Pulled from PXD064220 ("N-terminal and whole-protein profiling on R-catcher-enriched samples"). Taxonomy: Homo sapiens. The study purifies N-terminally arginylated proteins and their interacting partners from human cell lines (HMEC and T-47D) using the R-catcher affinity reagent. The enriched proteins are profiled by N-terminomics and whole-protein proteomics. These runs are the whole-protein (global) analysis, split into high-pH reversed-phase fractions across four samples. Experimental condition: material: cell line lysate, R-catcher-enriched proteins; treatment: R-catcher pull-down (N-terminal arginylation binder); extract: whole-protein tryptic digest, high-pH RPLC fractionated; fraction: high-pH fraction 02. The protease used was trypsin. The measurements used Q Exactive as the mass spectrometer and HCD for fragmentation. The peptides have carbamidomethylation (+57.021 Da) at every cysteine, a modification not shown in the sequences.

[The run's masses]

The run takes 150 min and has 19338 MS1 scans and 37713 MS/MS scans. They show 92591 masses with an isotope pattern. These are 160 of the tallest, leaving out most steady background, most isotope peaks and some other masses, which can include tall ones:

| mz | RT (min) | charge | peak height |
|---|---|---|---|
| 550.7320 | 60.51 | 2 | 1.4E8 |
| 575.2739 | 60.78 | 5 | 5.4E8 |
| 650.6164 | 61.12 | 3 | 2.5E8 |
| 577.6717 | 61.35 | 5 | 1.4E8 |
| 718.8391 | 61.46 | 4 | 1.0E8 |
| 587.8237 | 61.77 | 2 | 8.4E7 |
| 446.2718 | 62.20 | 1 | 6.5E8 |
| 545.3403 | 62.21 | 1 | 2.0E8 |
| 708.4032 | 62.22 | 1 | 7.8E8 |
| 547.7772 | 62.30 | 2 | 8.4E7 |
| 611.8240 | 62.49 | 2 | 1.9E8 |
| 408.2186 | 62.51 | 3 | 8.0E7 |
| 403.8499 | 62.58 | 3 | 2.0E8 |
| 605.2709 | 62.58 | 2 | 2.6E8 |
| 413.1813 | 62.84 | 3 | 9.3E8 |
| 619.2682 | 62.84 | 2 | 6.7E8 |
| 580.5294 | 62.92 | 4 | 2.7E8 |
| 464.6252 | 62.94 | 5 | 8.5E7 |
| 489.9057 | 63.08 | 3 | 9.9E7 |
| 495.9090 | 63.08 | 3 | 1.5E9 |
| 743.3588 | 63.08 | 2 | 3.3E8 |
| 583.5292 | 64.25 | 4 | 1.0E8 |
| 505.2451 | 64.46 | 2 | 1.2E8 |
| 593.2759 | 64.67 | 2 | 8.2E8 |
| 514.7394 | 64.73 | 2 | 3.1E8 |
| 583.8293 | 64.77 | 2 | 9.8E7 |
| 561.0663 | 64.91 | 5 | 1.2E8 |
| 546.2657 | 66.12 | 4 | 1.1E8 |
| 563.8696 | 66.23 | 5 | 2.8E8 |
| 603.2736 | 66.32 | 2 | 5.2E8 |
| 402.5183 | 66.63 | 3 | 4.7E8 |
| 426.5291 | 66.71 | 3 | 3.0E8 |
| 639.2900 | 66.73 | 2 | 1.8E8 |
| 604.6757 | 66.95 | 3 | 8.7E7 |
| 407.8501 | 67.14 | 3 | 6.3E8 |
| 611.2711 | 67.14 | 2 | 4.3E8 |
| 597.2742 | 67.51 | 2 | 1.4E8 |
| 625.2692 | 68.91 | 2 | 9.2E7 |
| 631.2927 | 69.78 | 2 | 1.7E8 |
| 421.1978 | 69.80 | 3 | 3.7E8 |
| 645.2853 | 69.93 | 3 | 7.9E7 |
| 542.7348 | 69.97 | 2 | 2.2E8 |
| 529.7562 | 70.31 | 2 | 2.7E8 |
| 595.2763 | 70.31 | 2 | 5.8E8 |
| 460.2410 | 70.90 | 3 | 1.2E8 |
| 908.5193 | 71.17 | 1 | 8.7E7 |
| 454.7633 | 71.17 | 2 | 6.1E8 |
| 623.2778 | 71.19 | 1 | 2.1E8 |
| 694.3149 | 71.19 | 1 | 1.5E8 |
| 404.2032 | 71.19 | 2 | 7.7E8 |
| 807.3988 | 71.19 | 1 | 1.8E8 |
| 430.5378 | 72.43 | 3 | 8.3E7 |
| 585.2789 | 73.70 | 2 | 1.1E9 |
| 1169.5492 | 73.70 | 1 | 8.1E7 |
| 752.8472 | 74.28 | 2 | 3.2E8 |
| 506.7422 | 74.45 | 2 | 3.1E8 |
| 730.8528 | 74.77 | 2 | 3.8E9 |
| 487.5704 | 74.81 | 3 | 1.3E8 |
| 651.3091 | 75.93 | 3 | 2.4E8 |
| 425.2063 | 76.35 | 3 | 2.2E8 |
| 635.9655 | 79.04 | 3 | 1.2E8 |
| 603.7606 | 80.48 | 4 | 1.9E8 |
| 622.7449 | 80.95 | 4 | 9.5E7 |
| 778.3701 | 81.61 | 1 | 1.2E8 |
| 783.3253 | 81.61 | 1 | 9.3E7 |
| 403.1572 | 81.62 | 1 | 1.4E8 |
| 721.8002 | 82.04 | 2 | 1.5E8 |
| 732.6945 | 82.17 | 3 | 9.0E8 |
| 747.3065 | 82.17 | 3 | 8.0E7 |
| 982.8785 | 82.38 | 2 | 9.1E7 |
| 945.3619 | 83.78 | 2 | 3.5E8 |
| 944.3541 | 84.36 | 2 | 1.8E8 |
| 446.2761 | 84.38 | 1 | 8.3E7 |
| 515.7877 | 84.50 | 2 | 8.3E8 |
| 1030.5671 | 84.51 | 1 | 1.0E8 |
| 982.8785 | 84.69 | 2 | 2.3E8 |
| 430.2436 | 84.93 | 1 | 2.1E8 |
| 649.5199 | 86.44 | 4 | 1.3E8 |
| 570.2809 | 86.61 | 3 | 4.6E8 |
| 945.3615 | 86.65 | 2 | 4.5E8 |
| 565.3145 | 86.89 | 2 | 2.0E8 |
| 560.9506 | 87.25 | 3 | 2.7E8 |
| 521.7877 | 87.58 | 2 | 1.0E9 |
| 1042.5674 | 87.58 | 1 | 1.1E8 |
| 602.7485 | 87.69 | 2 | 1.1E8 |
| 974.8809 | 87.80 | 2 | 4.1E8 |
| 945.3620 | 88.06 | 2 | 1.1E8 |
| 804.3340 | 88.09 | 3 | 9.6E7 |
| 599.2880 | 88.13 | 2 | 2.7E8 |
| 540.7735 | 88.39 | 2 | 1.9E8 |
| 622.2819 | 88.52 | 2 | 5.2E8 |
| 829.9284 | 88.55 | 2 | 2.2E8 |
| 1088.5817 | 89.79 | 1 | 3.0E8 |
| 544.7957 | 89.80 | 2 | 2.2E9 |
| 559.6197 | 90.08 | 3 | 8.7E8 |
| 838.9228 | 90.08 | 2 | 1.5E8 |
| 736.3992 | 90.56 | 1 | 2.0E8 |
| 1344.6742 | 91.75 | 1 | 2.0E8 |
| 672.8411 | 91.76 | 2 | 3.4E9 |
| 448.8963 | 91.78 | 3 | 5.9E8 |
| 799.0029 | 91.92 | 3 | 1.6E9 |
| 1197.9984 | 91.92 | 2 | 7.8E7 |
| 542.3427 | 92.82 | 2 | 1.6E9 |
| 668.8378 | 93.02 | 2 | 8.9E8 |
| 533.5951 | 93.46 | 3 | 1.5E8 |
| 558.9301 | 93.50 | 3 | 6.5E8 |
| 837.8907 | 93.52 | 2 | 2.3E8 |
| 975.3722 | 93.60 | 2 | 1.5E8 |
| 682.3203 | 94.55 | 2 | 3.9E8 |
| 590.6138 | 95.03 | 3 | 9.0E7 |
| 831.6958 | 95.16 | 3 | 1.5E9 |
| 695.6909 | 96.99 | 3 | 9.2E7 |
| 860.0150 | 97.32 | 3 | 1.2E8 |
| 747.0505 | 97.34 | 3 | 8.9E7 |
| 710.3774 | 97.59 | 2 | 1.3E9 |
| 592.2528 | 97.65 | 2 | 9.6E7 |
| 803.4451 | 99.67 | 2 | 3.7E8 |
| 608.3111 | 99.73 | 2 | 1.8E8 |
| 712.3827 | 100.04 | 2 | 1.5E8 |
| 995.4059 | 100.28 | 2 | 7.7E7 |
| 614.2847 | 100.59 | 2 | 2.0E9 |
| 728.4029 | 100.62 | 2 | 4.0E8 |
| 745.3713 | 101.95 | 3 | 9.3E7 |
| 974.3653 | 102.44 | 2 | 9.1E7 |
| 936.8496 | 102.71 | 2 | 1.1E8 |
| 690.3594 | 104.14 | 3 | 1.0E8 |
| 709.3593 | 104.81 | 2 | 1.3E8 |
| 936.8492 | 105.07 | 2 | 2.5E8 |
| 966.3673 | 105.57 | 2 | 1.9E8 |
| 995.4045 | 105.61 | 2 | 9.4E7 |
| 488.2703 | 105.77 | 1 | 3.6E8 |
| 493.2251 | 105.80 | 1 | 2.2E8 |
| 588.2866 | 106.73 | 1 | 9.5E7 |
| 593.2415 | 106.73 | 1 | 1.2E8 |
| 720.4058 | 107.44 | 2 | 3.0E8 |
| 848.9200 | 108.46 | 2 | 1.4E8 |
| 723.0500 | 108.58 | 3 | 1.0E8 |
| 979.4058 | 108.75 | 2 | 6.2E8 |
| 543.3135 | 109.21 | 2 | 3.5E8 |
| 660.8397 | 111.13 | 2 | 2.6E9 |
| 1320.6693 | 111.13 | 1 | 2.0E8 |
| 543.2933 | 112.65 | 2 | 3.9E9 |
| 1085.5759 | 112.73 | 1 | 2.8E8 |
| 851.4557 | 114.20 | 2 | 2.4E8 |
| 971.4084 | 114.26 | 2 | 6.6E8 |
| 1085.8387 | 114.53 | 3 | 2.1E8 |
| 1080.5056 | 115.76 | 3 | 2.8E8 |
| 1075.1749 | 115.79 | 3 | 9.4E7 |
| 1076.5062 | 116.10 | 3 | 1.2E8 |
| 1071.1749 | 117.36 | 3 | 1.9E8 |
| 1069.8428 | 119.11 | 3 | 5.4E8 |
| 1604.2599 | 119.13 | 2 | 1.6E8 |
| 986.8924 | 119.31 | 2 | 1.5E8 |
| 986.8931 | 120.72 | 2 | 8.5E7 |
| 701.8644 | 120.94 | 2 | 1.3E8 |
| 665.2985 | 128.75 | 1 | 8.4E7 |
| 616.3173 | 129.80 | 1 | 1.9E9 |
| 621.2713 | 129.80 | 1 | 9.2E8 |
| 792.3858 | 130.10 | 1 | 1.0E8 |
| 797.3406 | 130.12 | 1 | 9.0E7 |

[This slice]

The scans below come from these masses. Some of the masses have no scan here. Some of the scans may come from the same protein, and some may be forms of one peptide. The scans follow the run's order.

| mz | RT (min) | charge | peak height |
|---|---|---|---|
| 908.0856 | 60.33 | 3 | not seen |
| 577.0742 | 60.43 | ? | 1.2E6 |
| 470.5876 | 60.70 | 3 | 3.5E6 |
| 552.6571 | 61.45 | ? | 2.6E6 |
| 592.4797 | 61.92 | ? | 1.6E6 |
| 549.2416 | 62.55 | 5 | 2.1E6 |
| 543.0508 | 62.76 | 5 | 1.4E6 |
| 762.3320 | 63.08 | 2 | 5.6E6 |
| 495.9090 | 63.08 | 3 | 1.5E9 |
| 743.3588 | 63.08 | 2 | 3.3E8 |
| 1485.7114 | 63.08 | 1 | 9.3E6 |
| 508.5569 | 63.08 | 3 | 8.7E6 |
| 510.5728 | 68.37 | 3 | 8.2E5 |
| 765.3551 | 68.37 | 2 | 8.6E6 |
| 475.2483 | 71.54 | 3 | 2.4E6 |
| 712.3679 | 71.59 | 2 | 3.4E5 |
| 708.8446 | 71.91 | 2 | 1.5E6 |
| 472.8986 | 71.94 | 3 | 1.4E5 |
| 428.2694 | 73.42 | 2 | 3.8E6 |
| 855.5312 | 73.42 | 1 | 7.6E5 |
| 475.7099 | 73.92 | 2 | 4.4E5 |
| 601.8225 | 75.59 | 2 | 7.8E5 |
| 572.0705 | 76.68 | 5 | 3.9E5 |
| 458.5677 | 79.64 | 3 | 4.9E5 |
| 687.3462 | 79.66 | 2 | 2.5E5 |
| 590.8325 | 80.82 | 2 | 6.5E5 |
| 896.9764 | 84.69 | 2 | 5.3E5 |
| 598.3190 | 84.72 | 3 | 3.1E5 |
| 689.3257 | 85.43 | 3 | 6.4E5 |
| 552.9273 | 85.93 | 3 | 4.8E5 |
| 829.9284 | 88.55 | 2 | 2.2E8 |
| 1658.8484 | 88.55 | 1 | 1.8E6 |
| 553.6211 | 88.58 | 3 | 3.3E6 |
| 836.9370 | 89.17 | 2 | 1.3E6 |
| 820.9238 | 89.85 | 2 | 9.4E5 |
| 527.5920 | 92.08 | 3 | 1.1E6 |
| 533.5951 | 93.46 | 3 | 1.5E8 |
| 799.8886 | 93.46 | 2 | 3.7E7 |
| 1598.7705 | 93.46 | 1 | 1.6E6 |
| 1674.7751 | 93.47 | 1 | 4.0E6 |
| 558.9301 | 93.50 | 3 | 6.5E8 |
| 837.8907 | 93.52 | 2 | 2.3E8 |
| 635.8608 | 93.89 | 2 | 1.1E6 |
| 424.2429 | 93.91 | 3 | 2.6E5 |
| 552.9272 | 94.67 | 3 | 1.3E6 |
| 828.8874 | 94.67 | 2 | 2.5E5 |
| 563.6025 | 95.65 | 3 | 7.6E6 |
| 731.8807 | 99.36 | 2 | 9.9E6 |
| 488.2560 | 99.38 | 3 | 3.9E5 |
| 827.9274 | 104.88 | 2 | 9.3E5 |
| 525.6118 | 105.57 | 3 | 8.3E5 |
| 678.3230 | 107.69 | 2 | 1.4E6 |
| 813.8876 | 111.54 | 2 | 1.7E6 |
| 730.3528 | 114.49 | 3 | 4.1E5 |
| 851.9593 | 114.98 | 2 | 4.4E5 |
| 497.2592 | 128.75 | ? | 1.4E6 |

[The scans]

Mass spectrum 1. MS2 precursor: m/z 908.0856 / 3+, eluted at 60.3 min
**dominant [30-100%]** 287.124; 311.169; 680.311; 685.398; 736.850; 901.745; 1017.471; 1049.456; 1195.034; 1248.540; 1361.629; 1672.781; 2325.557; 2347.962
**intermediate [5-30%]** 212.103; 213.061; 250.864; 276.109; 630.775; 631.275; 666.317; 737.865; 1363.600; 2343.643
Matched peaks: no assignments
Leading candidate: unidentified

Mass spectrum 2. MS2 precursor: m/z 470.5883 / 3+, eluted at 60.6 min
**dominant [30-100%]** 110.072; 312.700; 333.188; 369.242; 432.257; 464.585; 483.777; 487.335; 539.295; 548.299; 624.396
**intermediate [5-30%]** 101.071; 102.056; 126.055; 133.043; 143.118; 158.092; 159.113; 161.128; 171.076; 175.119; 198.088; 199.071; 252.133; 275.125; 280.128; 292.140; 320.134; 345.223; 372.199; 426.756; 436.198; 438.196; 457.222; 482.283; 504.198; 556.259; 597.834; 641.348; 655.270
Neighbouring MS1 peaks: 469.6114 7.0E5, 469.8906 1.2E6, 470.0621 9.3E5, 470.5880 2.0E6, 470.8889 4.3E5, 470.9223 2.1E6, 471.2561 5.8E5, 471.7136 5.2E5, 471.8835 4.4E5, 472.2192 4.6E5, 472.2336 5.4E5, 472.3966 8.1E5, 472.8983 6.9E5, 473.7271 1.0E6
Matched peaks: y1 +K[+14.0157] at 161.128; y4 +GLR at 487.335; y5 +H at 624.396; y5 2+ at 312.700; y6 2+ +I at 369.242; y7 2+ +D at 426.756; y8 2+ +N at 483.777; y9 2+ +E at 548.299; y10 2+ +V at 597.834; y11 2+ +S at 641.348; y1-H2O at 143.118; y9-H2O 2+ at 539.295; b2-H2O at 198.088; b2-NH3 at 199.071; b6-H2O at 655.270; a1 at 101.071; prec-H2O 3+ at 464.585; Imm-E at 102.056; Imm-H at 110.072
Leading candidate: QSVENDIHGLRK[+14.0157] (favoured, 70%); alternatively QSVENDIHGLR[+14.0157]K (outside chance, 20%)
From: Keratin, type I cytoskeletal 18 (KRT18, P05783) (or a close relative)

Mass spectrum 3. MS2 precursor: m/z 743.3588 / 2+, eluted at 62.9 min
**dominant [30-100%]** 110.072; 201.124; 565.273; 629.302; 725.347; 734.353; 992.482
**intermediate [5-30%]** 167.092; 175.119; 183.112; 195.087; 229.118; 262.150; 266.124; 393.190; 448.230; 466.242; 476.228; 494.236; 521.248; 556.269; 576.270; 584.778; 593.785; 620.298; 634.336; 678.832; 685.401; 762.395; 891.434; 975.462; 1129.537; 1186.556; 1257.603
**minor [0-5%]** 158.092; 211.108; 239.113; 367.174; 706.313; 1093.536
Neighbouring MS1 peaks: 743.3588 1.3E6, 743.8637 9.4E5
Matched peaks: y1 +R at 175.119; y2 +S at 262.150; y3 +M at 393.190; y4 +Q at 521.248; y5 +L at 634.336; y6 +Q at 762.395; y7 +E at 891.434; y8 +T at 992.482; y9 +H at 1129.537; y9 2+ at 565.273; y10 +G at 1186.556; y10 2+ at 593.785; y11 +A at 1257.603; y11 2+ at 629.302; y12 2+ +V at 678.832; b2 +EV at 229.118; b5 +AGH at 494.236; b10 at 1093.536; y1-NH3 at 158.092; y8-NH3 at 975.462; y9-H2O 2+ at 556.269; y10-H2O 2+ at 584.778; y11-H2O 2+ at 620.298; b2-H2O at 211.108; b5-H2O at 476.228; b7-H2O at 706.313; a2 at 201.124; a5 at 466.242; prec-H2O 2+ at 734.353; int(GH-CO) at 167.092; int(GH) at 195.087; int(HT) at 239.113; int(AGH) at 266.124; int(AGHT) at 367.174; Imm-H at 110.072
Leading candidate: EVAGHTEQLQMSR (secure, 99%)
From: Keratin, type I cytoskeletal 19 (KRT19, P08727) (or a close relative)

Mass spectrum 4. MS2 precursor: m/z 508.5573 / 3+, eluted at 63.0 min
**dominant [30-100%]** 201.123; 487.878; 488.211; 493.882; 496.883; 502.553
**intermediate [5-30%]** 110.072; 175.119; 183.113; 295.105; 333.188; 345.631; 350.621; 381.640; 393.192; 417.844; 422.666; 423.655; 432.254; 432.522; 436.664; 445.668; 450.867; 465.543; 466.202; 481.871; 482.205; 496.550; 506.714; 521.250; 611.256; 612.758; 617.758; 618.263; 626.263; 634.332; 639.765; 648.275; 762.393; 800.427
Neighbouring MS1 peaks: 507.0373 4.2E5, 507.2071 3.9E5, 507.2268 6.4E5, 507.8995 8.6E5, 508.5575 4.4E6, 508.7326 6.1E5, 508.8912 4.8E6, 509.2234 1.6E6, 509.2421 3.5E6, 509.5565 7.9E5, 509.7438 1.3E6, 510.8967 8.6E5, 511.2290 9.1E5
Against scan 3, this peptide measures about 37.95 Da heavier. The peaks in common include scan 3's y1, y3, y4, y5 and y6. Shifted by that mass, divided by the ion's charge: scan 3's y10 2+ to 612.758, y11 2+ to 648.275.
Matched peaks: y1 +R at 175.119; y3 +MS at 393.192; y4 +Q at 521.250; y5 +L at 634.332; y6 +Q at 762.393; y10 2+ at 612.758; y11 2+ +A at 648.275; y11 3+ at 432.522; y12 3+ +V at 465.543; b7 2+ at 381.640; b8 2+ +Q at 445.668; y8-H2O 2+ at 506.714; y11-NH3 2+ at 639.765; b8-H2O 2+ at 436.664; a2 at 201.123; prec-H2O 3+ at 502.553; Imm-H at 110.072
Leading candidate: EVAGHTEQLQMSR + a calcium ion in place of two protons (+37.947 Da) (site open) (probable, 90%)
From: Keratin, type I cytoskeletal 19 (KRT19, P08727) (or a close relative)

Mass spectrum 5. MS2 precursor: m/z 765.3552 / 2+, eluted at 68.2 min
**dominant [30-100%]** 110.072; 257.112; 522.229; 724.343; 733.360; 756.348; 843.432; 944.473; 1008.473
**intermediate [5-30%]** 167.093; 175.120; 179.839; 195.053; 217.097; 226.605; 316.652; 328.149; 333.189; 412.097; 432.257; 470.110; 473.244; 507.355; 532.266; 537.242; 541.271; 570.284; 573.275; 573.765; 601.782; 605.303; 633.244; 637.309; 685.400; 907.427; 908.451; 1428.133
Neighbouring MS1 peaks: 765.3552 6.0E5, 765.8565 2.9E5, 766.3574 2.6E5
Matched peaks: y1 +R at 175.120; y4 +QM[+15.9949]S at 537.242; y7 +EQL at 907.427; y8 +T at 1008.473; y9 2+ +H at 573.275; y10 2+ +G at 601.782; b2 +[+27.9949]-EV at 257.112; b3 +A at 328.149; b5 +GH at 522.229; y4-CH4SO at 473.244; y7-CH4SO at 843.432; y8-CH4SO at 944.473; y9-CH4SO 2+ at 541.271; prec-H2O 2+ at 756.348; Imm-H at 110.072
Leading candidate: [+27.9949]-EVAGHTEQLQM[+15.9949]SR (probable, 85%)
From: Keratin, type I cytoskeletal 19 (KRT19, P08727) (or a close relative)

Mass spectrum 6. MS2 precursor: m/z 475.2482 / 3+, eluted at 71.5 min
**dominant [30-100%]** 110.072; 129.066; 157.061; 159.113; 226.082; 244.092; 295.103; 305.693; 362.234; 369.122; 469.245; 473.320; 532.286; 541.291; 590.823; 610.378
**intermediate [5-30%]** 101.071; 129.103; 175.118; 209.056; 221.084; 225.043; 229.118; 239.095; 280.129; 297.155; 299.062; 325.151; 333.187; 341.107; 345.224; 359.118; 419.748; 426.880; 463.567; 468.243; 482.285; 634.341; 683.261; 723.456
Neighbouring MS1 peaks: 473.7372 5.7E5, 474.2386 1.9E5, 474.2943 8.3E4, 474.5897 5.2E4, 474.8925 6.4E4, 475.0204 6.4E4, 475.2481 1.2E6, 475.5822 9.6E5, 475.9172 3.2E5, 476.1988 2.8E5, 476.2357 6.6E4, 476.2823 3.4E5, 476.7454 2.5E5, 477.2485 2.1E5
Matched peaks: y4 at 473.320; y5 +H at 610.378; y5 2+ at 305.693; y6 +I at 723.456; y6 2+ at 362.234; y7 2+ +D at 419.748; y9 2+ +EN at 541.291; y10 2+ +V at 590.823; y11 2+ +S at 634.341; b1 +[+27.9949]-Q at 157.061; b2 +S at 244.092; y1-H2O at 129.103; y9-H2O 2+ at 532.286; b2-H2O at 226.082; b3-H2O at 325.151; b6-H2O at 683.261; a1 at 129.066; prec-H2O 3+ at 469.245; int(VE) at 229.118; int(END-H2O) at 341.107; int(END) at 359.118; Imm-Q at 101.071; Imm-H at 110.072
Leading candidate: [+27.9949]-QSVENDIHGLRK (probable, 90%)
From: Keratin, type I cytoskeletal 18 (KRT18, P05783) (or a close relative)

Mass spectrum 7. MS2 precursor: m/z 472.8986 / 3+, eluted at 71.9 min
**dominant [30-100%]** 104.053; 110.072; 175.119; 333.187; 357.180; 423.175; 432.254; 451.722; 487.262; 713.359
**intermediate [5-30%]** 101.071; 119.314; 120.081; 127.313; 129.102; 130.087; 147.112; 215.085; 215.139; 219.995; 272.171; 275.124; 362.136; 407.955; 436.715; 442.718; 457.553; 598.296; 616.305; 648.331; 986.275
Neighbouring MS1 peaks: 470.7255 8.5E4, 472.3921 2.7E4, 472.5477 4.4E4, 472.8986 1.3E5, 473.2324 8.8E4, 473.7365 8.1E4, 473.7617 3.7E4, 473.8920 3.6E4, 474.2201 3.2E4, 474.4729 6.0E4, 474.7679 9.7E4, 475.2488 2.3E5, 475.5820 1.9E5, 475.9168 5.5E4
Matched peaks: y1 +R at 175.119; y2 +P at 272.171; y4 +NT at 487.262; y5 +E at 616.305; y6 +P at 713.359; y6 2+ at 357.180; b3 +MTE at 362.136; y5-H2O at 598.296; b2-H2O at 215.085; Imm-Q at 101.071; Imm-M at 104.053
Leading candidate: MTEIQTPENTPR (secure, 99%)
From: Structural maintenance of chromosomes protein 4 (SMC4, Q9NTJ3)

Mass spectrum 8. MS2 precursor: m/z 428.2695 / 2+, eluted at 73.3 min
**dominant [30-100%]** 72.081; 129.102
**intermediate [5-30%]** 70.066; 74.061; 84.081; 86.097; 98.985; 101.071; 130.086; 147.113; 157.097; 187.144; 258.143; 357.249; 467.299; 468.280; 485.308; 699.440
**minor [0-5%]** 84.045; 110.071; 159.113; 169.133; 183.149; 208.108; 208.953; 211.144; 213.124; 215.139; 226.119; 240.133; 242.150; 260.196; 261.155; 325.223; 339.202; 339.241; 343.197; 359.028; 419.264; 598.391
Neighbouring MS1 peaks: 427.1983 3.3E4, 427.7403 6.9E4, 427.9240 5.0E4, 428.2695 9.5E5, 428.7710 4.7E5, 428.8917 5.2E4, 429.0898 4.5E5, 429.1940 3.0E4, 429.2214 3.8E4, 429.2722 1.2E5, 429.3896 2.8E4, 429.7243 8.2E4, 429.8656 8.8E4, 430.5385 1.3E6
Matched peaks: y1 +K at 147.113; y2 +L at 260.196; y3 +P at 357.249; y4 +Q at 485.308; y5 +I at 598.391; y6 +T at 699.440; b2 +GV at 157.097; b3 +T at 258.143; y1-NH3 at 130.086; y3-H2O at 339.241; y4-H2O at 467.299; y4-NH3 at 468.280; b3-H2O at 240.133; a2 at 129.102; prec-H2O 2+ at 419.264; int(PL-CO) at 183.149; int(TI-CO) at 187.144; int(PL) at 211.144; int(TI) at 215.139; int(QP) at 226.119; int(IQ) at 242.150; int(IQP) at 339.202; int(TIQ) at 343.197; Imm-P at 70.066; Imm-V at 72.081; Imm-T at 74.061; Imm-Q-NH3 at 84.045; Imm-K-NH3 at 84.081; Imm-L/I at 86.097; Imm-Q at 101.071
Leading candidate: GVTIQPLK (secure, 99%)
From: Large ribosomal subunit protein uL15m (MRPL15, Q9P015)

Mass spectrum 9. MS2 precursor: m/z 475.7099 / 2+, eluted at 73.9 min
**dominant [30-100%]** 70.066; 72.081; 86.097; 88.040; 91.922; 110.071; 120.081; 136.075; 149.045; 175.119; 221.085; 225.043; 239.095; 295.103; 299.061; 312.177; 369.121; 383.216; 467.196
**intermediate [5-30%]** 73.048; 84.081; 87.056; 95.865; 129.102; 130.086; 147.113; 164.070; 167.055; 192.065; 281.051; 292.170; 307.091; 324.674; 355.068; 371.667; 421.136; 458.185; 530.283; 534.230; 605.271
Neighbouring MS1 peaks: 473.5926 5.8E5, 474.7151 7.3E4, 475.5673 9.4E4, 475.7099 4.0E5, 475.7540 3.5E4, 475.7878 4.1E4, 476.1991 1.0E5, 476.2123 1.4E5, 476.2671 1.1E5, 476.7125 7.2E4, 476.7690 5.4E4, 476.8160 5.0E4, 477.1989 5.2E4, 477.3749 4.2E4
Matched peaks: y1 +R at 175.119; y2 +H at 312.177; y3 +A at 383.216; y4 +F at 530.283; b1 +[+27.9949]-Y at 192.065; b2 +D at 307.091; b3 +N at 421.136; y6-NH3 2+ at 371.667; a1 at 164.070; prec-NH3 2+ at 467.196; Imm-N at 87.056; Imm-D at 88.040; Imm-H at 110.071; Imm-F at 120.081; Imm-Y at 136.075
Leading candidate: [+27.9949]-YDNFAHR (probable, 90%)
From: Protein NipSnap homolog 3A (NIPSNAP3A, Q9UFN0) (or a close relative)

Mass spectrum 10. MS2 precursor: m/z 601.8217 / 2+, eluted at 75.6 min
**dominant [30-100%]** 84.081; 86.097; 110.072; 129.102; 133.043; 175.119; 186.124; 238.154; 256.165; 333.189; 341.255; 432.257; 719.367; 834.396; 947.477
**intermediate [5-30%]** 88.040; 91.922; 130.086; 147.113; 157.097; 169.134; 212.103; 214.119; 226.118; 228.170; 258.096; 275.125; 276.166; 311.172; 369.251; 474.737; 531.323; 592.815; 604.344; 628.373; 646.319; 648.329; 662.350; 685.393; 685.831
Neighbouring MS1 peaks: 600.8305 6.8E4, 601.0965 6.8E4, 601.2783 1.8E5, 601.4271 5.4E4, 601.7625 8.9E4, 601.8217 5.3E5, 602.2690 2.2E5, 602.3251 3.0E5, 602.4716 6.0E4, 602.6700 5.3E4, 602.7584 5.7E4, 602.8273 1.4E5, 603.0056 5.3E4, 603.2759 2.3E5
Matched peaks: y1 +R at 175.119; y2 +T at 276.166; y5 +TNI at 604.344; y6 +D at 719.367; y7 +D at 834.396; y8 +I at 947.477; b1 +[+27.9949]-K at 157.097; b2 +V at 256.165; b3 +I at 369.251; b2-H2O at 238.154; a1 at 129.102; a2 at 228.170; a3 at 341.255; prec-H2O 2+ at 592.815; Imm-K-NH3 at 84.081; Imm-L/I at 86.097; Imm-D at 88.040
Leading candidate: [+27.9949]-KVIDDTNITR (uncertain, 60%); alternatively K[+27.9949]VIDDTNITR (outside chance, 10%)
From: Keratin, type I cytoskeletal 18 (KRT18, P05783) (or a close relative), if the peptide is right

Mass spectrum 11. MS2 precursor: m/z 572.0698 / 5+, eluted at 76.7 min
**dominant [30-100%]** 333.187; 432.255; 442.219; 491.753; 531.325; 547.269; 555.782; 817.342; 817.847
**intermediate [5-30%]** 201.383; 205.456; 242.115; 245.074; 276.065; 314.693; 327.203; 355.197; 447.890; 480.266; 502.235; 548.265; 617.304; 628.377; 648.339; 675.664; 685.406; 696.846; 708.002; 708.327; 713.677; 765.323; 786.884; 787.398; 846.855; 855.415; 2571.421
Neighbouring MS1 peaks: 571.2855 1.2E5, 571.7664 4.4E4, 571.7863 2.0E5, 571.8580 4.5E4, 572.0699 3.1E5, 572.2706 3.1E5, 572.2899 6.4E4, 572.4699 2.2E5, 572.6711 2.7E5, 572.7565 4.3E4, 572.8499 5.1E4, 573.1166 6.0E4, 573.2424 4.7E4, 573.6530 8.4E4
Matched peaks: y4 at 480.266; y7 2+ +CSR at 442.219; y8 2+ +V at 491.753; y9 2+ +Q at 555.782; y13 2+ at 786.884; y14 2+ +H at 855.415; y18 3+ at 713.677; b3 +SPG at 242.115; b4 +L at 355.197; b5 +M[+15.9949] at 502.235; b15 2+ at 817.342; y9-NH3 2+ at 547.269; y12-NH3 2+ at 696.846; a4 at 327.203; int(ED) at 245.074; b15 2+ iso1 at 817.847
Leading candidate: SPGLM[+15.9949]SEDSNLHYADIQVCSRPHAR (probable, 90%)
From: Uncharacterized protein C11orf52 (C11orf52, Q96A22)

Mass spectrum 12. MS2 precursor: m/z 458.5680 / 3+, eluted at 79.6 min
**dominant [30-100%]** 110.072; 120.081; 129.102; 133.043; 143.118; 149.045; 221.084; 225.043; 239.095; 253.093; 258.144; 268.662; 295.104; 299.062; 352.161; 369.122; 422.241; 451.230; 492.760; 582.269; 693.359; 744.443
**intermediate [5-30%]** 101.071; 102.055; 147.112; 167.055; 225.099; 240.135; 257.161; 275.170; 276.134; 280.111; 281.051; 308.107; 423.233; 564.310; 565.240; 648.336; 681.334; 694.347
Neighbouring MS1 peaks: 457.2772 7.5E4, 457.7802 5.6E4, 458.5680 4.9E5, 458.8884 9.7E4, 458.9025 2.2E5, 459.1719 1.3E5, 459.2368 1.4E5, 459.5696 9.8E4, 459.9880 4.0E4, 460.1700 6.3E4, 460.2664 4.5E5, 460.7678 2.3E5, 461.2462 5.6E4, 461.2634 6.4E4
Matched peaks: y1 +K at 147.112; y2 +Q at 275.170; y3 +F at 422.241; y4 +C at 582.269; y5 +V at 681.334; b3 +VDH at 352.161; b4 +V at 451.230; b5 +I at 564.310; b6 +E at 693.359; y1-H2O at 129.102; y2-H2O at 257.161; y2-NH3 at 258.144; y4-NH3 at 565.240; a4 at 423.233; Imm-Q at 101.071; Imm-E at 102.055; Imm-H at 110.072; Imm-F at 120.081; Imm-C(cam) at 133.043
Leading candidate: VDHVIEVCFQK (secure, 99%)
From: Cullin-4A (CUL4A, Q13619)

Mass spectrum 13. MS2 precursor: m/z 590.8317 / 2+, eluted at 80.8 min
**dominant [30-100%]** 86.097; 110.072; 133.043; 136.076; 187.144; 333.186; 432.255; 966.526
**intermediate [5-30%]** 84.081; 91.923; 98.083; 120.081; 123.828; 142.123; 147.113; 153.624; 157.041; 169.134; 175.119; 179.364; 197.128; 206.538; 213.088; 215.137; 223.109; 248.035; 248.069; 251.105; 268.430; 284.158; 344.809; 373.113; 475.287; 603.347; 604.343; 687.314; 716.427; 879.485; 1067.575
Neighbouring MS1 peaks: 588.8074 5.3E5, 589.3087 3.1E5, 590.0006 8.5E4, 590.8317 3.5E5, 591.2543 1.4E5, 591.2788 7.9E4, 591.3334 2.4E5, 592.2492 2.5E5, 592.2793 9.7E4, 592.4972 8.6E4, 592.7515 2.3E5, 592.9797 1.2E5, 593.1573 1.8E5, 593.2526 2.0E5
Matched peaks: y1 +K at 147.113; y4 +SQL at 475.287; y5 +Q at 603.347; y6 +L at 716.427; y7 +Y at 879.485; y8 +S at 966.526; y9 +T at 1067.575; b2 +LT at 215.137; b2-H2O at 197.128; b3-H2O at 284.158; a2 at 187.144; int(SY-CO) at 223.109; int(SY) at 251.105; Imm-K-NH3 at 84.081; Imm-L/I at 86.097; Imm-Y at 136.076
Leading candidate: LTSYLQSQLK (secure, 99%)
From: Protein WWC3 (WWC3, Q9ULE0)

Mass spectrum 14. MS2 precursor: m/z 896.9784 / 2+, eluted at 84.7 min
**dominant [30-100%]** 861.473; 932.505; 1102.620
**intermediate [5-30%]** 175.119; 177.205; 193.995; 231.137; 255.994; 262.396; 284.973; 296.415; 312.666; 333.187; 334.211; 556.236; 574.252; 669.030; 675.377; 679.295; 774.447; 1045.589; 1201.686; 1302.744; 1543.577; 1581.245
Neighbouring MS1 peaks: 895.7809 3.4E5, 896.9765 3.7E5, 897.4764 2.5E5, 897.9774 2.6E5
Matched peaks: y1 +R at 175.119; y6 at 675.377; y7 +V at 774.447; y8 +S at 861.473; y9 +A at 932.505; y10 +L at 1045.589; y11 +G at 1102.620; y12 +V at 1201.686; y13 +T at 1302.744; b6-H2O at 574.252
Leading candidate: STSSQTVGLASVGTQTIR (secure, 99%)
From: Microtubule cross-linking factor 2 (MTCL2, O94964)

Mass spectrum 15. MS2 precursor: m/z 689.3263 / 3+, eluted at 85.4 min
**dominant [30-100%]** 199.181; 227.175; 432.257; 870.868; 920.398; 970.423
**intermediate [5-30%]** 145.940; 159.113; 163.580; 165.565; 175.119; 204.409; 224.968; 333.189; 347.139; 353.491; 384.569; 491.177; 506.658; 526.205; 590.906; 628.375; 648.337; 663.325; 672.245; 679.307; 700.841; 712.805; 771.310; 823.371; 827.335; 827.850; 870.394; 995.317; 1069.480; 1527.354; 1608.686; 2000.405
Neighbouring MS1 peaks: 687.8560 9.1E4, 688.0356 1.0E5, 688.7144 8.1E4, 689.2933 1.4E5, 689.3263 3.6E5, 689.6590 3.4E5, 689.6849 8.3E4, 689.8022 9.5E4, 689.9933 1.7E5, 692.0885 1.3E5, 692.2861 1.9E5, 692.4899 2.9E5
Matched peaks: y1 +R at 175.119; y5 at 663.325; y6 +C at 823.371; y7 +F at 970.423; y8 +V at 1069.480; y13 2+ at 827.335; y14 2+ +S at 870.868; y15 2+ +V at 920.398; b2 +LI at 227.175; a2 at 199.181
Leading candidate: LIVSTECGHVFCSQCLR (secure, 99%)
From: E3 ubiquitin-protein ligase RNF4 (RNF4, P78317)

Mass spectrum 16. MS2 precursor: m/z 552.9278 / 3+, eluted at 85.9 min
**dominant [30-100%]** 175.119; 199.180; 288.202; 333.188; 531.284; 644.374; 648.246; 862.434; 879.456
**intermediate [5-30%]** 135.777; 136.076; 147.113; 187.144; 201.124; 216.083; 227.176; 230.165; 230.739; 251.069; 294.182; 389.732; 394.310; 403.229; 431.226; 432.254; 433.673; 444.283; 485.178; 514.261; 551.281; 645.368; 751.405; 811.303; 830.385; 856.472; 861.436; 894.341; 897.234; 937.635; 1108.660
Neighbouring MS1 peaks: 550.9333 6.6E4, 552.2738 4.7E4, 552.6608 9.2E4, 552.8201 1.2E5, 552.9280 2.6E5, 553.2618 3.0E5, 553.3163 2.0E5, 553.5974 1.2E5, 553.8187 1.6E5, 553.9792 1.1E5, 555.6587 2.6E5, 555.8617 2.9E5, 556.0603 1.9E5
Matched peaks: y1 +R at 175.119; y2 +L at 288.202; y3 +D at 403.229; y4 +Q at 531.284; y5 +I at 644.374; b4 at 485.178; b5 +Y at 648.246; b6 +Y at 811.303; y4-NH3 at 514.261; b7-H2O at 894.341; Imm-Y at 136.076
Leading candidate: D[-18.0106]YSHYYTTIQDLR (favoured, 70%); alternatively DYS[-18.0106]HYYTTIQDLR (outside chance, 15%)
From: Keratin, type I cytoskeletal 19 (KRT19, P08727) (or a close relative)

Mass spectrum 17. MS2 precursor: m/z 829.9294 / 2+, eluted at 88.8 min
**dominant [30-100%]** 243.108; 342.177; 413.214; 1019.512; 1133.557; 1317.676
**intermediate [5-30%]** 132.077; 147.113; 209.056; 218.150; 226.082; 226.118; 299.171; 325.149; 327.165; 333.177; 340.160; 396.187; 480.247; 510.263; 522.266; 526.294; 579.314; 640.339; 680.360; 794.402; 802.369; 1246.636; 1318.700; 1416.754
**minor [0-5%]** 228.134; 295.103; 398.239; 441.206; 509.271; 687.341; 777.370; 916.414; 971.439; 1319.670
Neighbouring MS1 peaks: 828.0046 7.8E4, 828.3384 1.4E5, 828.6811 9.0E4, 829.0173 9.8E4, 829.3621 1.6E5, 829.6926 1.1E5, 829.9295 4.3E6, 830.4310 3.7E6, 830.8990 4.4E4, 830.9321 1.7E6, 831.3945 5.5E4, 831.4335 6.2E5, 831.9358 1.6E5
Matched peaks: y1 +K at 147.113; y2 +A at 218.150; y3 +D at 333.177; y4 +F at 480.247; y5 +V at 579.314; y6 +T at 680.360; y7 +N at 794.402; y9 +PQ at 1019.512; y9 2+ at 510.263; y10 +N at 1133.557; y11 +L at 1246.636; y12 +A at 1317.676; y13 +V at 1416.754; b2 +NQ at 243.108; b3 +V at 342.177; b4 +A at 413.214; b5 +L at 526.294; b6 +N at 640.339; y7-NH3 at 777.370; b2-NH3 at 226.082; b3-NH3 at 325.149; b4-NH3 at 396.187; b5-NH3 at 509.271; int(PQ) at 226.118; int(QV) at 228.134; int(QVA) at 299.171; int(NPQ) at 340.160; int(VALN) at 398.239; int(PQNT) at 441.206; int(PQNTVF) at 687.341
Leading candidate: NQVALNPQNTVFDAK (secure, 99%)
From: Heat shock 70 kDa protein 1A (HSPA1A, P0DMV8)

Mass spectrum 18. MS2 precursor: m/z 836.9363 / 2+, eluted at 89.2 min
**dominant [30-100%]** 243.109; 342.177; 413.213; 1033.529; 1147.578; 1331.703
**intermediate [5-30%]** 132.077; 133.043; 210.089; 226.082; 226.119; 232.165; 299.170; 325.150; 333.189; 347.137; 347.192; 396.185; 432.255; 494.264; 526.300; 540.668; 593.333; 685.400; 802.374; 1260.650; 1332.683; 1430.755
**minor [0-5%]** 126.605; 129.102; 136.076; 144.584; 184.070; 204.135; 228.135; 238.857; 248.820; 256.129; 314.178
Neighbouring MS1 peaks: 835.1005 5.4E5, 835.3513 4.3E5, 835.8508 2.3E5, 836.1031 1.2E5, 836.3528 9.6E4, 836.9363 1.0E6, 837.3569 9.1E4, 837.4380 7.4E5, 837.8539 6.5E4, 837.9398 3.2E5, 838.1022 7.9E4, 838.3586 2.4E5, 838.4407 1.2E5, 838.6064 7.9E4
Matched peaks: no assignments
Leading candidate: none found

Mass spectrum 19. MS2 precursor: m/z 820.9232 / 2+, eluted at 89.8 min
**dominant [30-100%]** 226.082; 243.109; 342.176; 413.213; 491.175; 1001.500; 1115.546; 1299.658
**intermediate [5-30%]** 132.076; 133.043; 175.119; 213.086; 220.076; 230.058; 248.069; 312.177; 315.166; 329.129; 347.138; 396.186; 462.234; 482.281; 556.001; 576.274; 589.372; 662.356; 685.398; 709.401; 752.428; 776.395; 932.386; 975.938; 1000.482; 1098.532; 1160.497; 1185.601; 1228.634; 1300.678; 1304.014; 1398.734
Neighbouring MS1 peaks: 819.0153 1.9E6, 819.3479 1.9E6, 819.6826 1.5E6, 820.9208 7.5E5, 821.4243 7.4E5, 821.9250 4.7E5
Against scan 17, the neutral mass is about 18.01 Da lighter. Recurring here: that scan's b2, b3 and b4. Moved by the same mass: that scan's y3 to 315.166, y4 to 462.234, y7 to 776.395, y9 to 1001.500, y10 to 1115.546.
Matched peaks: y3 +D[-18.0106]AK at 315.166; y4 +F at 462.234; y7 +NTV at 776.395; y9 +PQ at 1001.500; y10 +N at 1115.546; y11 +L at 1228.634; y12 +A at 1299.658; y13 +V at 1398.734; b2 +NQ at 243.109; b3 +V at 342.176; b4 +A at 413.213; b2-NH3 at 226.082; b4-NH3 at 396.186
Leading candidate: NQVALNPQNTVFD[-18.0106]AK (probable, 85%)
From: Heat shock 70 kDa protein 1A (HSPA1A, P0DMV8)

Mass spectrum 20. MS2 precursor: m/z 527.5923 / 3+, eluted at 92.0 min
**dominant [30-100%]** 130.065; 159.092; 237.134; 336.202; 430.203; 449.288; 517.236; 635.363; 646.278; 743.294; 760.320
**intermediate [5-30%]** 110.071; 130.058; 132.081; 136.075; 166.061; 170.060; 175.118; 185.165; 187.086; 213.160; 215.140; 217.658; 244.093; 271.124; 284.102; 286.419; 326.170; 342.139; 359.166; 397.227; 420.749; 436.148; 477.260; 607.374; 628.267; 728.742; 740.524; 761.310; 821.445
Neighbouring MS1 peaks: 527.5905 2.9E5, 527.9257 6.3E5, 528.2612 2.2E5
Matched peaks: y1 +R at 175.118; y3 +D[-18.0106]S at 359.166; y4 +A at 430.203; y5 +S at 517.236; y6 +E at 646.278; y7 +N at 760.320; b2 +VH at 237.134; b3 +V at 336.202; b4 +L at 449.288; b5 +W at 635.363; b6 +W at 821.445; y3-NH3 at 342.139; y6-H2O at 628.267; y7-NH3 at 743.294; a5 at 607.374; int(VL-CO) at 185.165; int(VL) at 213.160; int(NE) at 244.093; Imm-H at 110.071; Imm-W at 159.092
Leading candidate: VHVLWWNESAD[-18.0106]SR (favoured, 75%); alternatively VHVLWWNESADS[-18.0106]R (outside chance, 15%)
From: Protein NipSnap homolog 3A (NIPSNAP3A, Q9UFN0) (or a close relative)

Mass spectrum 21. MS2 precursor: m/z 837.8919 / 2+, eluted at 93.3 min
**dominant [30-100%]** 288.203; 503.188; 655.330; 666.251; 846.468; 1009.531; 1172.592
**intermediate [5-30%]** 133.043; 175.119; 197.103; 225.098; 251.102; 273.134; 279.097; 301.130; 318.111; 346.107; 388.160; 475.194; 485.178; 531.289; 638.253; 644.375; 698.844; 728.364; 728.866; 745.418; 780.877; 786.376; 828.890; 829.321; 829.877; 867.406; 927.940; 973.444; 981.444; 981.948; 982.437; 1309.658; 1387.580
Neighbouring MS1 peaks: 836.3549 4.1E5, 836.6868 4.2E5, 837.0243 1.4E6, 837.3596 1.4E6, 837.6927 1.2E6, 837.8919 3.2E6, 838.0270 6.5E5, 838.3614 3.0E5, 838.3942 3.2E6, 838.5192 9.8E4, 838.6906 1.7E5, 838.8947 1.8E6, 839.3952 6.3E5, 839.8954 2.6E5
Matched peaks: y1 +R at 175.119; y2 +L at 288.203; y4 +QD at 531.289; y5 +I at 644.375; y6 +T at 745.418; y7 +T at 846.468; y8 +Y at 1009.531; y9 +Y at 1172.592; y10 +H at 1309.658; y10 2+ at 655.330; y11 2+ +S at 698.844; b2 +DY at 279.097; b4 +SH at 503.188; b5 +Y at 666.251; b6 +Y at 829.321; b11 at 1387.580; b4-H2O at 485.178; a2 at 251.102; a4 at 475.194; a5 at 638.253; prec-H2O 2+ at 828.890; int(SH-CO) at 197.103; int(SH) at 225.098; int(HY-CO) at 273.134; int(HY) at 301.130; int(YSH) at 388.160
Leading candidate: DYSHYYTTIQDLR (secure, 99%)
From: Keratin, type I cytoskeletal 19 (KRT19, P08727) (or a close relative)

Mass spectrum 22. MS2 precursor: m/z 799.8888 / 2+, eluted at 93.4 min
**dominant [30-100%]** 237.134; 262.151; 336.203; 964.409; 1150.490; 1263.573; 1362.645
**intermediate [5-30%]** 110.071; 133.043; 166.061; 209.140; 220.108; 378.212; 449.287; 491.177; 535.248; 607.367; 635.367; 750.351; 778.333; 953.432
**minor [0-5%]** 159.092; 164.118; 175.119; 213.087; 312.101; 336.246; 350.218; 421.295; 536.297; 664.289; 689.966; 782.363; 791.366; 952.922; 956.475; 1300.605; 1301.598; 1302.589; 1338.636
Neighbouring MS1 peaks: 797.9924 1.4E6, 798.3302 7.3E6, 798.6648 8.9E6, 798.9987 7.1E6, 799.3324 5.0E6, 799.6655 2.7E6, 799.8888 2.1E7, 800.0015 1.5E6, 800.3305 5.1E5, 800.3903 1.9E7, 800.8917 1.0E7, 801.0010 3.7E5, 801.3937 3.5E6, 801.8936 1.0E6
Matched peaks: y1 +R at 175.119; y2 +S at 262.151; y5 +SAD at 535.248; y6 +E at 664.289; y7 +N at 778.333; y8 +W at 964.409; y9 +W at 1150.490; y10 +L at 1263.573; y11 +V at 1362.645; y12 2+ +H at 750.351; b2 +VH at 237.134; b3 +V at 336.203; b4 +L at 449.287; b5 +W at 635.367; a2 at 209.140; a4 at 421.295; a5 at 607.367; int(HVL) at 350.218; int(HVLW) at 536.297; Imm-H at 110.071; Imm-W at 159.092
Leading candidate: VHVLWWNESADSR (secure, 99%)
From: Protein NipSnap homolog 3A (NIPSNAP3A, Q9UFN0) (or a close relative)

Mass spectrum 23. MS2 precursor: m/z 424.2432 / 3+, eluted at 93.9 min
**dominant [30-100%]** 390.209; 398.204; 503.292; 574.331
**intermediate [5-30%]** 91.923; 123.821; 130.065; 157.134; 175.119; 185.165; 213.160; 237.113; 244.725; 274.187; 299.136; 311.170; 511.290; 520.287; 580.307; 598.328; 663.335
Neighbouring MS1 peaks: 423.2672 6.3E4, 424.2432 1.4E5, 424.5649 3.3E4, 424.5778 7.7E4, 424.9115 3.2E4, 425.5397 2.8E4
Matched peaks: y1 +R at 175.119; y3 +SQ at 390.209; y4 +L at 503.292; y5 +A at 574.331; b3 +SPN at 299.136; b4 +V at 398.204; b5 +L at 511.290; b6-H2O at 580.307; int(VL-CO) at 185.165; int(VL) at 213.160; int(PNV) at 311.170
Leading candidate: SPNVLSVALSQR (secure, 99%)
From: Hypoxia-inducible factor 1-alpha (HIF1A, Q16665)

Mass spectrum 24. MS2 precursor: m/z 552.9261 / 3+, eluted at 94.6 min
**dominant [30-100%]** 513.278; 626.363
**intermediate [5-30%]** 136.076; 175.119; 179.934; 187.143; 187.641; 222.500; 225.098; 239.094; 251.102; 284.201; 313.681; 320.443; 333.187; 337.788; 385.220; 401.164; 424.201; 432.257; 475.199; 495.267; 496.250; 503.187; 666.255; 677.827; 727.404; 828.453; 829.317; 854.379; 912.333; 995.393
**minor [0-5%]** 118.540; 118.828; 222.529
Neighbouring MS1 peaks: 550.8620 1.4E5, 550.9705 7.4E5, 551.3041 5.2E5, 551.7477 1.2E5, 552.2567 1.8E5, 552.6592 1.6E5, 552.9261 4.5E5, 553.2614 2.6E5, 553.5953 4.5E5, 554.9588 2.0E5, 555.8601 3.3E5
Relative to scan 21, the neutral mass is about 18.01 Da lighter. The peaks in common include that scan's b4, b5, b6 and y1. Shifted by that mass: scan 21's y4 to 513.278, y5 to 626.363, y6 to 727.404, y7 to 828.453.
Matched peaks: y1 +R at 175.119; y3 +D[-18.0106]L at 385.220; y4 +Q at 513.278; y5 +I at 626.363; y5 2+ at 313.681; y6 +T at 727.404; y7 +T at 828.453; b4 at 503.187; b5 +Y at 666.255; b6 +Y at 829.317; y4-H2O at 495.267; y4-NH3 at 496.250; a2 at 251.102; int(SH) at 225.098; Imm-Y at 136.076
Leading candidate: DYSHYYTTIQD[-18.0106]LR (probable, 90%)
From: Keratin, type I cytoskeletal 19 (KRT19, P08727) (or a close relative)

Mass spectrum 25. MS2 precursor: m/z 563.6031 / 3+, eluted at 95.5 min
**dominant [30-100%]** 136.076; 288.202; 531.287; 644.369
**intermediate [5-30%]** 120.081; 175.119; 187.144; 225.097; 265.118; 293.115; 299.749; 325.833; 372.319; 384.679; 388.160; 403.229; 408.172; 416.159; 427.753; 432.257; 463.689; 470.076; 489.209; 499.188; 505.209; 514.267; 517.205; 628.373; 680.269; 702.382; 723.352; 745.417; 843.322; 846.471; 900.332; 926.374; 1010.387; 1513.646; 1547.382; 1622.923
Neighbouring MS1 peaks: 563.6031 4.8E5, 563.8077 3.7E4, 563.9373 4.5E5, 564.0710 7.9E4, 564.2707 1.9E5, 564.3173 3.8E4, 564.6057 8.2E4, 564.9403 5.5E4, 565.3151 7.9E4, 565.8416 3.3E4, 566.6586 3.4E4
Matched peaks: no assignments
Leading candidate: unknown

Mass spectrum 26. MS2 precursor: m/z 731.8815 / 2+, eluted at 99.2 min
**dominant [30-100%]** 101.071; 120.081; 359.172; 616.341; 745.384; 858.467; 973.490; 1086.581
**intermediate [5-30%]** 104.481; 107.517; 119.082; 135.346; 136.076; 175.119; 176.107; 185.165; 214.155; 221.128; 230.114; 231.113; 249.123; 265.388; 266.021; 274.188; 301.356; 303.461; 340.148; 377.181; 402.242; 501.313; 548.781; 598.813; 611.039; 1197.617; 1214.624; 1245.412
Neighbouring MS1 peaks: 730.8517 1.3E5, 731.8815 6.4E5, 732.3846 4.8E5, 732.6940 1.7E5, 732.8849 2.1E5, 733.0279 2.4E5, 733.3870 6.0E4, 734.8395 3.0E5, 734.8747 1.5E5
Matched peaks: y1 +R at 175.119; y2 +V at 274.188; y3 +Q at 402.242; y4 +V at 501.313; y5 +D at 616.341; y6 +E at 745.384; y7 +L at 858.467; y8 +D at 973.490; y9 +L at 1086.581; y10 +Q at 1214.624; b2 +FT at 249.123; b3 +Q at 377.181; y10-NH3 at 1197.617; y10-H2O 2+ at 598.813; b2-H2O at 231.113; b3-H2O at 359.172; a2 at 221.128; int(TQ) at 230.114; Imm-Q at 101.071; Imm-F at 120.081
Leading candidate: FTQLDLEDVQVR (secure, 99%)
From: Structural maintenance of chromosomes protein 4 (SMC4, Q9NTJ3)

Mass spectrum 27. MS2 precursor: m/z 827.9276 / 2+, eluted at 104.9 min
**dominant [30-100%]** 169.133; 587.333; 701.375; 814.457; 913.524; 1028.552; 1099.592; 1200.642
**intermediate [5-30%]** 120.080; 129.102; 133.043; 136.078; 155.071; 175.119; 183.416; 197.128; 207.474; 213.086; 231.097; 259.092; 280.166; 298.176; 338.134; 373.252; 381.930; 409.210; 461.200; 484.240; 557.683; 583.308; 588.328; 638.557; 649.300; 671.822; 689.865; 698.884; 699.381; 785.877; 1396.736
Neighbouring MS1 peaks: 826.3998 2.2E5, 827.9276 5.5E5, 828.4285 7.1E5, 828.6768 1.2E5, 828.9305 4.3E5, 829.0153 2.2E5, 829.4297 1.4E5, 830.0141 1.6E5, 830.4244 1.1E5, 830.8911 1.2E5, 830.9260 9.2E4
Matched peaks: y1 +R at 175.119; y5 at 587.333; y6 +N at 701.375; y7 +I at 814.457; y8 +V at 913.524; y9 +D at 1028.552; y10 +A at 1099.592; y11 +T at 1200.642; y13 2+ +PV at 698.884; b2 +EE at 259.092; b3-H2O at 338.134; a2 at 231.097; int(PV-CO) at 169.133; int(PV) at 197.128; int(PVT-H2O) at 280.166; int(PVT) at 298.176; int(PVTAD) at 484.240; int(PVTADV) at 583.308; y13 2+ iso1 at 699.381
Leading candidate: EEPVTADVINPMALR (secure, 99%)
From: U4/U6.U5 tri-snRNP-associated protein 1 (SART1, O43290)

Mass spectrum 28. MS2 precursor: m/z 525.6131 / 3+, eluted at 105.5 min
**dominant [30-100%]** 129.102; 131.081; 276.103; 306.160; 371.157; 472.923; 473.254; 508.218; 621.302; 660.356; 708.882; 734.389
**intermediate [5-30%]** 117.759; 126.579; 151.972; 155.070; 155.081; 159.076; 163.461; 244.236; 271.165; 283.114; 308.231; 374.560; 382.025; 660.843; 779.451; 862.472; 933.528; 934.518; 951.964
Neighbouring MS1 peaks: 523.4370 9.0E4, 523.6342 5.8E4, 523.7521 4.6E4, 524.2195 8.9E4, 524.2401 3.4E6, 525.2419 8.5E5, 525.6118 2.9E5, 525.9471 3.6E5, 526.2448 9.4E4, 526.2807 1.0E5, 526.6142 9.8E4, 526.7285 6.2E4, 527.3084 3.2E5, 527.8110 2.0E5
Matched peaks: y2 +MR at 306.160; y4 +SD at 508.218; y5 +L at 621.302; y6 +I at 734.389; y7 +K at 862.472; y8 +A at 933.528; y12 2+ at 660.356; y13 2+ +P at 708.882; y13 3+ at 472.923; b2 +SA at 159.076; a2 at 131.081; int(PG) at 155.081; int(PGTD) at 371.157
Leading candidate: SAPGTDLAKILSDMR (secure, 99%)
From: Keratin, type I cytoskeletal 19 (KRT19, P08727) (or a close relative)

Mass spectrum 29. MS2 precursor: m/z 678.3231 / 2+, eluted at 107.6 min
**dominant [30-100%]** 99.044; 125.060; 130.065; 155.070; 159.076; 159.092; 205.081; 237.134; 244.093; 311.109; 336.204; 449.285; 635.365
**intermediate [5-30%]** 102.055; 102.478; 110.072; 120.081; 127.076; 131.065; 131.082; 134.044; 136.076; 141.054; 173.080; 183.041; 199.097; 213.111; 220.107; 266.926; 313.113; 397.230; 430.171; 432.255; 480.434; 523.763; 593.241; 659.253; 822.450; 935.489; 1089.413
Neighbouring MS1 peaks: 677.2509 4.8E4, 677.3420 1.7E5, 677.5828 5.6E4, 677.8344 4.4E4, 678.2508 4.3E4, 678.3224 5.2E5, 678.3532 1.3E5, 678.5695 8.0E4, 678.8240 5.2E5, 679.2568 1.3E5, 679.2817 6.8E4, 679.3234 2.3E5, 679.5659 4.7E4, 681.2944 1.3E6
Relative to scan 22, this peptide measures about 243.13 Da lighter. The peaks in common include scan 22's b2, b3, b4 and b5.
Matched peaks: y1 +D at 134.044; y2 +A at 205.081; b2 +VH at 237.134; b3 +V at 336.204; b4 +L at 449.285; b5 +W at 635.365; b7 +WN at 935.489; b8-H2O 2+ at 523.763; int(WNE) at 430.171; Imm-E at 102.055; Imm-H at 110.072; Imm-W at 159.092
Leading candidate: VHVLWWNESAD (secure, 99%)
From: Protein NipSnap homolog 3A (NIPSNAP3A, Q9UFN0) (or a close relative)

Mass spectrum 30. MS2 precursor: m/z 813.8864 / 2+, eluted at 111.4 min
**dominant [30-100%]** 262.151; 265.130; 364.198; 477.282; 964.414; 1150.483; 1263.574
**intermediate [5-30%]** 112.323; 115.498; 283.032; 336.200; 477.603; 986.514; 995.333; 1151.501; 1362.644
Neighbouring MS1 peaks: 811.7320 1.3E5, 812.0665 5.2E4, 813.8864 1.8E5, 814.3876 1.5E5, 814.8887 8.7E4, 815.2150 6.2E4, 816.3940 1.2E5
Matched peaks: y2 +SR at 262.151; y8 at 964.414; y9 +W at 1150.483; y10 +L at 1263.574; y11 +V at 1362.644; b2 +[+27.9949]-VH at 265.130; b3 +V at 364.198; b4 +L at 477.282; a3 at 336.200
Leading candidate: [+27.9949]-VHVLWWNESADSR (uncertain, 40%)
From: Protein NipSnap homolog 3A (NIPSNAP3A, Q9UFN0) (or a close relative), if the peptide is right

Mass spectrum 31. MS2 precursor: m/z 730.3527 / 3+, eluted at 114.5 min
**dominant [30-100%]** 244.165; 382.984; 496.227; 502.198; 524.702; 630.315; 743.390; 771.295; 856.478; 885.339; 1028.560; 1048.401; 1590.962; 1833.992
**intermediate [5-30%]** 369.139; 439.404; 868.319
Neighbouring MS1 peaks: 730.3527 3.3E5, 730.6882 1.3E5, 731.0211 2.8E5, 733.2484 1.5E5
Matched peaks: y2 +PK at 244.165; y6 at 743.390; y7 +I at 856.478; y9 +TA at 1028.560; b6 at 771.295; b7 +N at 885.339; b8 +Y at 1048.401; b8 2+ at 524.702; b7-NH3 at 868.319
Leading candidate: DLHEEM[+15.9949]NYITAIIEEQPK (probable, 90%)
From: Protein farnesyltransferase/geranylgeranyltransferase type-1 subunit alpha (FNTA, P49354)

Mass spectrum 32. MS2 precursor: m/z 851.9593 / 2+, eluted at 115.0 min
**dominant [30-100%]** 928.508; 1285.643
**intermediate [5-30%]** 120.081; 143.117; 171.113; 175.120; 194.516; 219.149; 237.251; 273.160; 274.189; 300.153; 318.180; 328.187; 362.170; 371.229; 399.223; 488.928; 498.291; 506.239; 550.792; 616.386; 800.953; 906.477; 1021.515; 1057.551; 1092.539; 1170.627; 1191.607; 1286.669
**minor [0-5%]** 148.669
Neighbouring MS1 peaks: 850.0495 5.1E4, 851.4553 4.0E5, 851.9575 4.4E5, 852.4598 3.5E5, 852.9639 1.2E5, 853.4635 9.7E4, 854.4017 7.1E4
Matched peaks: y1 +R at 175.120; y9 at 906.477; y11 +AD at 1092.539; y12 +V at 1191.607; b3 +AID at 300.153; b4 +V at 399.223; a4 at 371.229; int(IDV) at 328.187; Imm-F at 120.081
Leading candidate: AIDVLVADANGFTAGLR (probable, 90%)
From: Microtubule cross-linking factor 2 (MTCL2, O94964)
Further peaks fit a co-eluting peptide: AVFVDLEPTVIDEVR/2 at m/z 851.46, with b2 at 171.113; y2 at 274.189; b3 at 318.180; y8 at 928.508; y9 at 1057.551; y10 at 1170.627

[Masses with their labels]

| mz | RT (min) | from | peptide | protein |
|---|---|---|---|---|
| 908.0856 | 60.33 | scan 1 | unassigned | - |
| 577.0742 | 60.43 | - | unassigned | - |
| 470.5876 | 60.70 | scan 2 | QSVENDIHGLRK[+14.0157] (site uncertain) | KRT18 (or a close relative) |
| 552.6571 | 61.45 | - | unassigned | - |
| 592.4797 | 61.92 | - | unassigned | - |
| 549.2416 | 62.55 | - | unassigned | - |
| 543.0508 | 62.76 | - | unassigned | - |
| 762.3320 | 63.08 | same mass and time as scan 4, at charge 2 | EVAGHTEQLQMSR + a calcium ion in place of two protons (+37.947 Da) (site open) | KRT19 (or a close relative) |
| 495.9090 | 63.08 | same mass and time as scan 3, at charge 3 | EVAGHTEQLQMSR | KRT19 (or a close relative) |
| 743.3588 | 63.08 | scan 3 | EVAGHTEQLQMSR | KRT19 (or a close relative) |
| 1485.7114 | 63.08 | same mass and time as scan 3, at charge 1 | EVAGHTEQLQMSR | KRT19 (or a close relative) |
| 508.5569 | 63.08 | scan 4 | EVAGHTEQLQMSR and a calcium ion in place of two protons (+37.947 Da), position not fixed by the fragments | KRT19 (or a close relative) |
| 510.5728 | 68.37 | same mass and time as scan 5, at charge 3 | [+27.9949]-EVAGHTEQLQM[+15.9949]SR | KRT19 (or a close relative) |
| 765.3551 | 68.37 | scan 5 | [+27.9949]-EVAGHTEQLQM[+15.9949]SR | KRT19 (or a close relative) |
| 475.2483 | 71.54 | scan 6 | [+27.9949]-QSVENDIHGLRK | KRT18 (or a close relative) |
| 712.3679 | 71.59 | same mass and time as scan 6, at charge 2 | [+27.9949]-QSVENDIHGLRK | KRT18 (or a close relative) |
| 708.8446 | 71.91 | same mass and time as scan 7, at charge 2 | MTEIQTPENTPR | SMC4 |
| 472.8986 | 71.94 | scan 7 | MTEIQTPENTPR | SMC4 |
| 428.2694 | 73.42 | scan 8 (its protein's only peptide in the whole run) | GVTIQPLK | MRPL15 (rests on one peptide) |
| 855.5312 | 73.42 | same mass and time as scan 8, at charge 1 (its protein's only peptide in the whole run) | GVTIQPLK | MRPL15 (rests on one peptide) |
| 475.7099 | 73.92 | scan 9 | [+27.9949]-YDNFAHR | NIPSNAP3A (or a close relative) |
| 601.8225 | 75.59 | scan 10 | [+27.9949]-KVIDDTNITR (uncertain) | KRT18 (or a close relative), if the peptide is right |
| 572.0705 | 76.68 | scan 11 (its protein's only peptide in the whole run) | SPGLM[+15.9949]SEDSNLHYADIQVCSRPHAR | C11orf52 (rests on one peptide) |
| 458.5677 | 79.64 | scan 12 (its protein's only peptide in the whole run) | VDHVIEVCFQK | CUL4A (rests on one peptide) |
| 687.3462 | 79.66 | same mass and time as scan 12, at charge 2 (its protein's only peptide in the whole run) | VDHVIEVCFQK | CUL4A (rests on one peptide) |
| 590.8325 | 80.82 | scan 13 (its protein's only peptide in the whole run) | LTSYLQSQLK | WWC3 (rests on one peptide) |
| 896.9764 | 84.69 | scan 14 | STSSQTVGLASVGTQTIR | MTCL2 |
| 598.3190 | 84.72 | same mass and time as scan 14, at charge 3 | STSSQTVGLASVGTQTIR | MTCL2 |
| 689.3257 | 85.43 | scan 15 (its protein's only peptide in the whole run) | LIVSTECGHVFCSQCLR | RNF4 (rests on one peptide) |
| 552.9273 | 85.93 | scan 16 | D[-18.0106]YSHYYTTIQDLR (site uncertain) | KRT19 (or a close relative) |
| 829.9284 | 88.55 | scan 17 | NQVALNPQNTVFDAK | HSPA1A |
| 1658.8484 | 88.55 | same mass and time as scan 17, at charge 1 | NQVALNPQNTVFDAK | HSPA1A |
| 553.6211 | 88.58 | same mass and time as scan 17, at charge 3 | NQVALNPQNTVFDAK | HSPA1A |
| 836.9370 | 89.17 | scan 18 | unassigned | - |
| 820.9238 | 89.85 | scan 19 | NQVALNPQNTVFD[-18.0106]AK | HSPA1A |
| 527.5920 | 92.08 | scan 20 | VHVLWWNESAD[-18.0106]SR (site uncertain) | NIPSNAP3A (or a close relative) |
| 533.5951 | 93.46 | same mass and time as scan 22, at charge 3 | VHVLWWNESADSR | NIPSNAP3A (or a close relative) |
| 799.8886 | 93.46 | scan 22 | VHVLWWNESADSR | NIPSNAP3A (or a close relative) |
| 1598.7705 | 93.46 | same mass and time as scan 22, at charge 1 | VHVLWWNESADSR | NIPSNAP3A (or a close relative) |
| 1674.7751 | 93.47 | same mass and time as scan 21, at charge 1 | DYSHYYTTIQDLR | KRT19 (or a close relative) |
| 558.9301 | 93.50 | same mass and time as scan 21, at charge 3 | DYSHYYTTIQDLR | KRT19 (or a close relative) |
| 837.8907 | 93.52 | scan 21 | DYSHYYTTIQDLR | KRT19 (or a close relative) |
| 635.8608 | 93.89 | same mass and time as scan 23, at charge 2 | SPNVLSVALSQR | HIF1A |
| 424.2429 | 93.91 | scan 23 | SPNVLSVALSQR | HIF1A |
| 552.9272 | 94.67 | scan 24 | DYSHYYTTIQD[-18.0106]LR | KRT19 (or a close relative) |
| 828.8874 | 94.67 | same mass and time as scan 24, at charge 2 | DYSHYYTTIQD[-18.0106]LR | KRT19 (or a close relative) |
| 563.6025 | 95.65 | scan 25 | unassigned | - |
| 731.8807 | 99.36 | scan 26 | FTQLDLEDVQVR | SMC4 |
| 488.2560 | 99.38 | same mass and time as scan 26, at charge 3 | FTQLDLEDVQVR | SMC4 |
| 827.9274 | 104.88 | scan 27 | EEPVTADVINPMALR | SART1 |
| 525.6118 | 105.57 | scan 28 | SAPGTDLAKILSDMR | KRT19 (or a close relative) |
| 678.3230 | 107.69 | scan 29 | VHVLWWNESAD | NIPSNAP3A (or a close relative) |
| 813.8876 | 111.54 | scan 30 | [+27.9949]-VHVLWWNESADSR (only a guess) | NIPSNAP3A (or a close relative), if the peptide is right |
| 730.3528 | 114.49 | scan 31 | DLHEEM[+15.9949]NYITAIIEEQPK | FNTA |
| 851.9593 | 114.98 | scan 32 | AIDVLVADANGFTAGLR | MTCL2 |
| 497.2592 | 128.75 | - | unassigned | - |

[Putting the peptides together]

- Scans 3, 4, 5, 16, 21, 24 and 28: 3 peptides of Keratin, type I cytoskeletal 19 (KRT19, P08727). These scans cover residues 126-138, 239-253 and 281-293 of its 400 residues.
- Scans 7 and 26: 2 peptides of Structural maintenance of chromosomes protein 4 (SMC4, Q9NTJ3). These scans cover residues 390-401 and 681-692 of its 1288 residues.
- Scans 9, 20, 22 and 29: 3 peptides of Protein NipSnap homolog 3A (NIPSNAP3A, Q9UFN0). These scans cover residues 90-96 and 194-206 of its 247 residues. Each could also come from a close relative. Scan 30 may belong here too.
- Scans 14 and 32: 2 peptides of Microtubule cross-linking factor 2 (MTCL2, O94964). These scans cover residues 666-682 and 1367-1384 of its 1661 residues.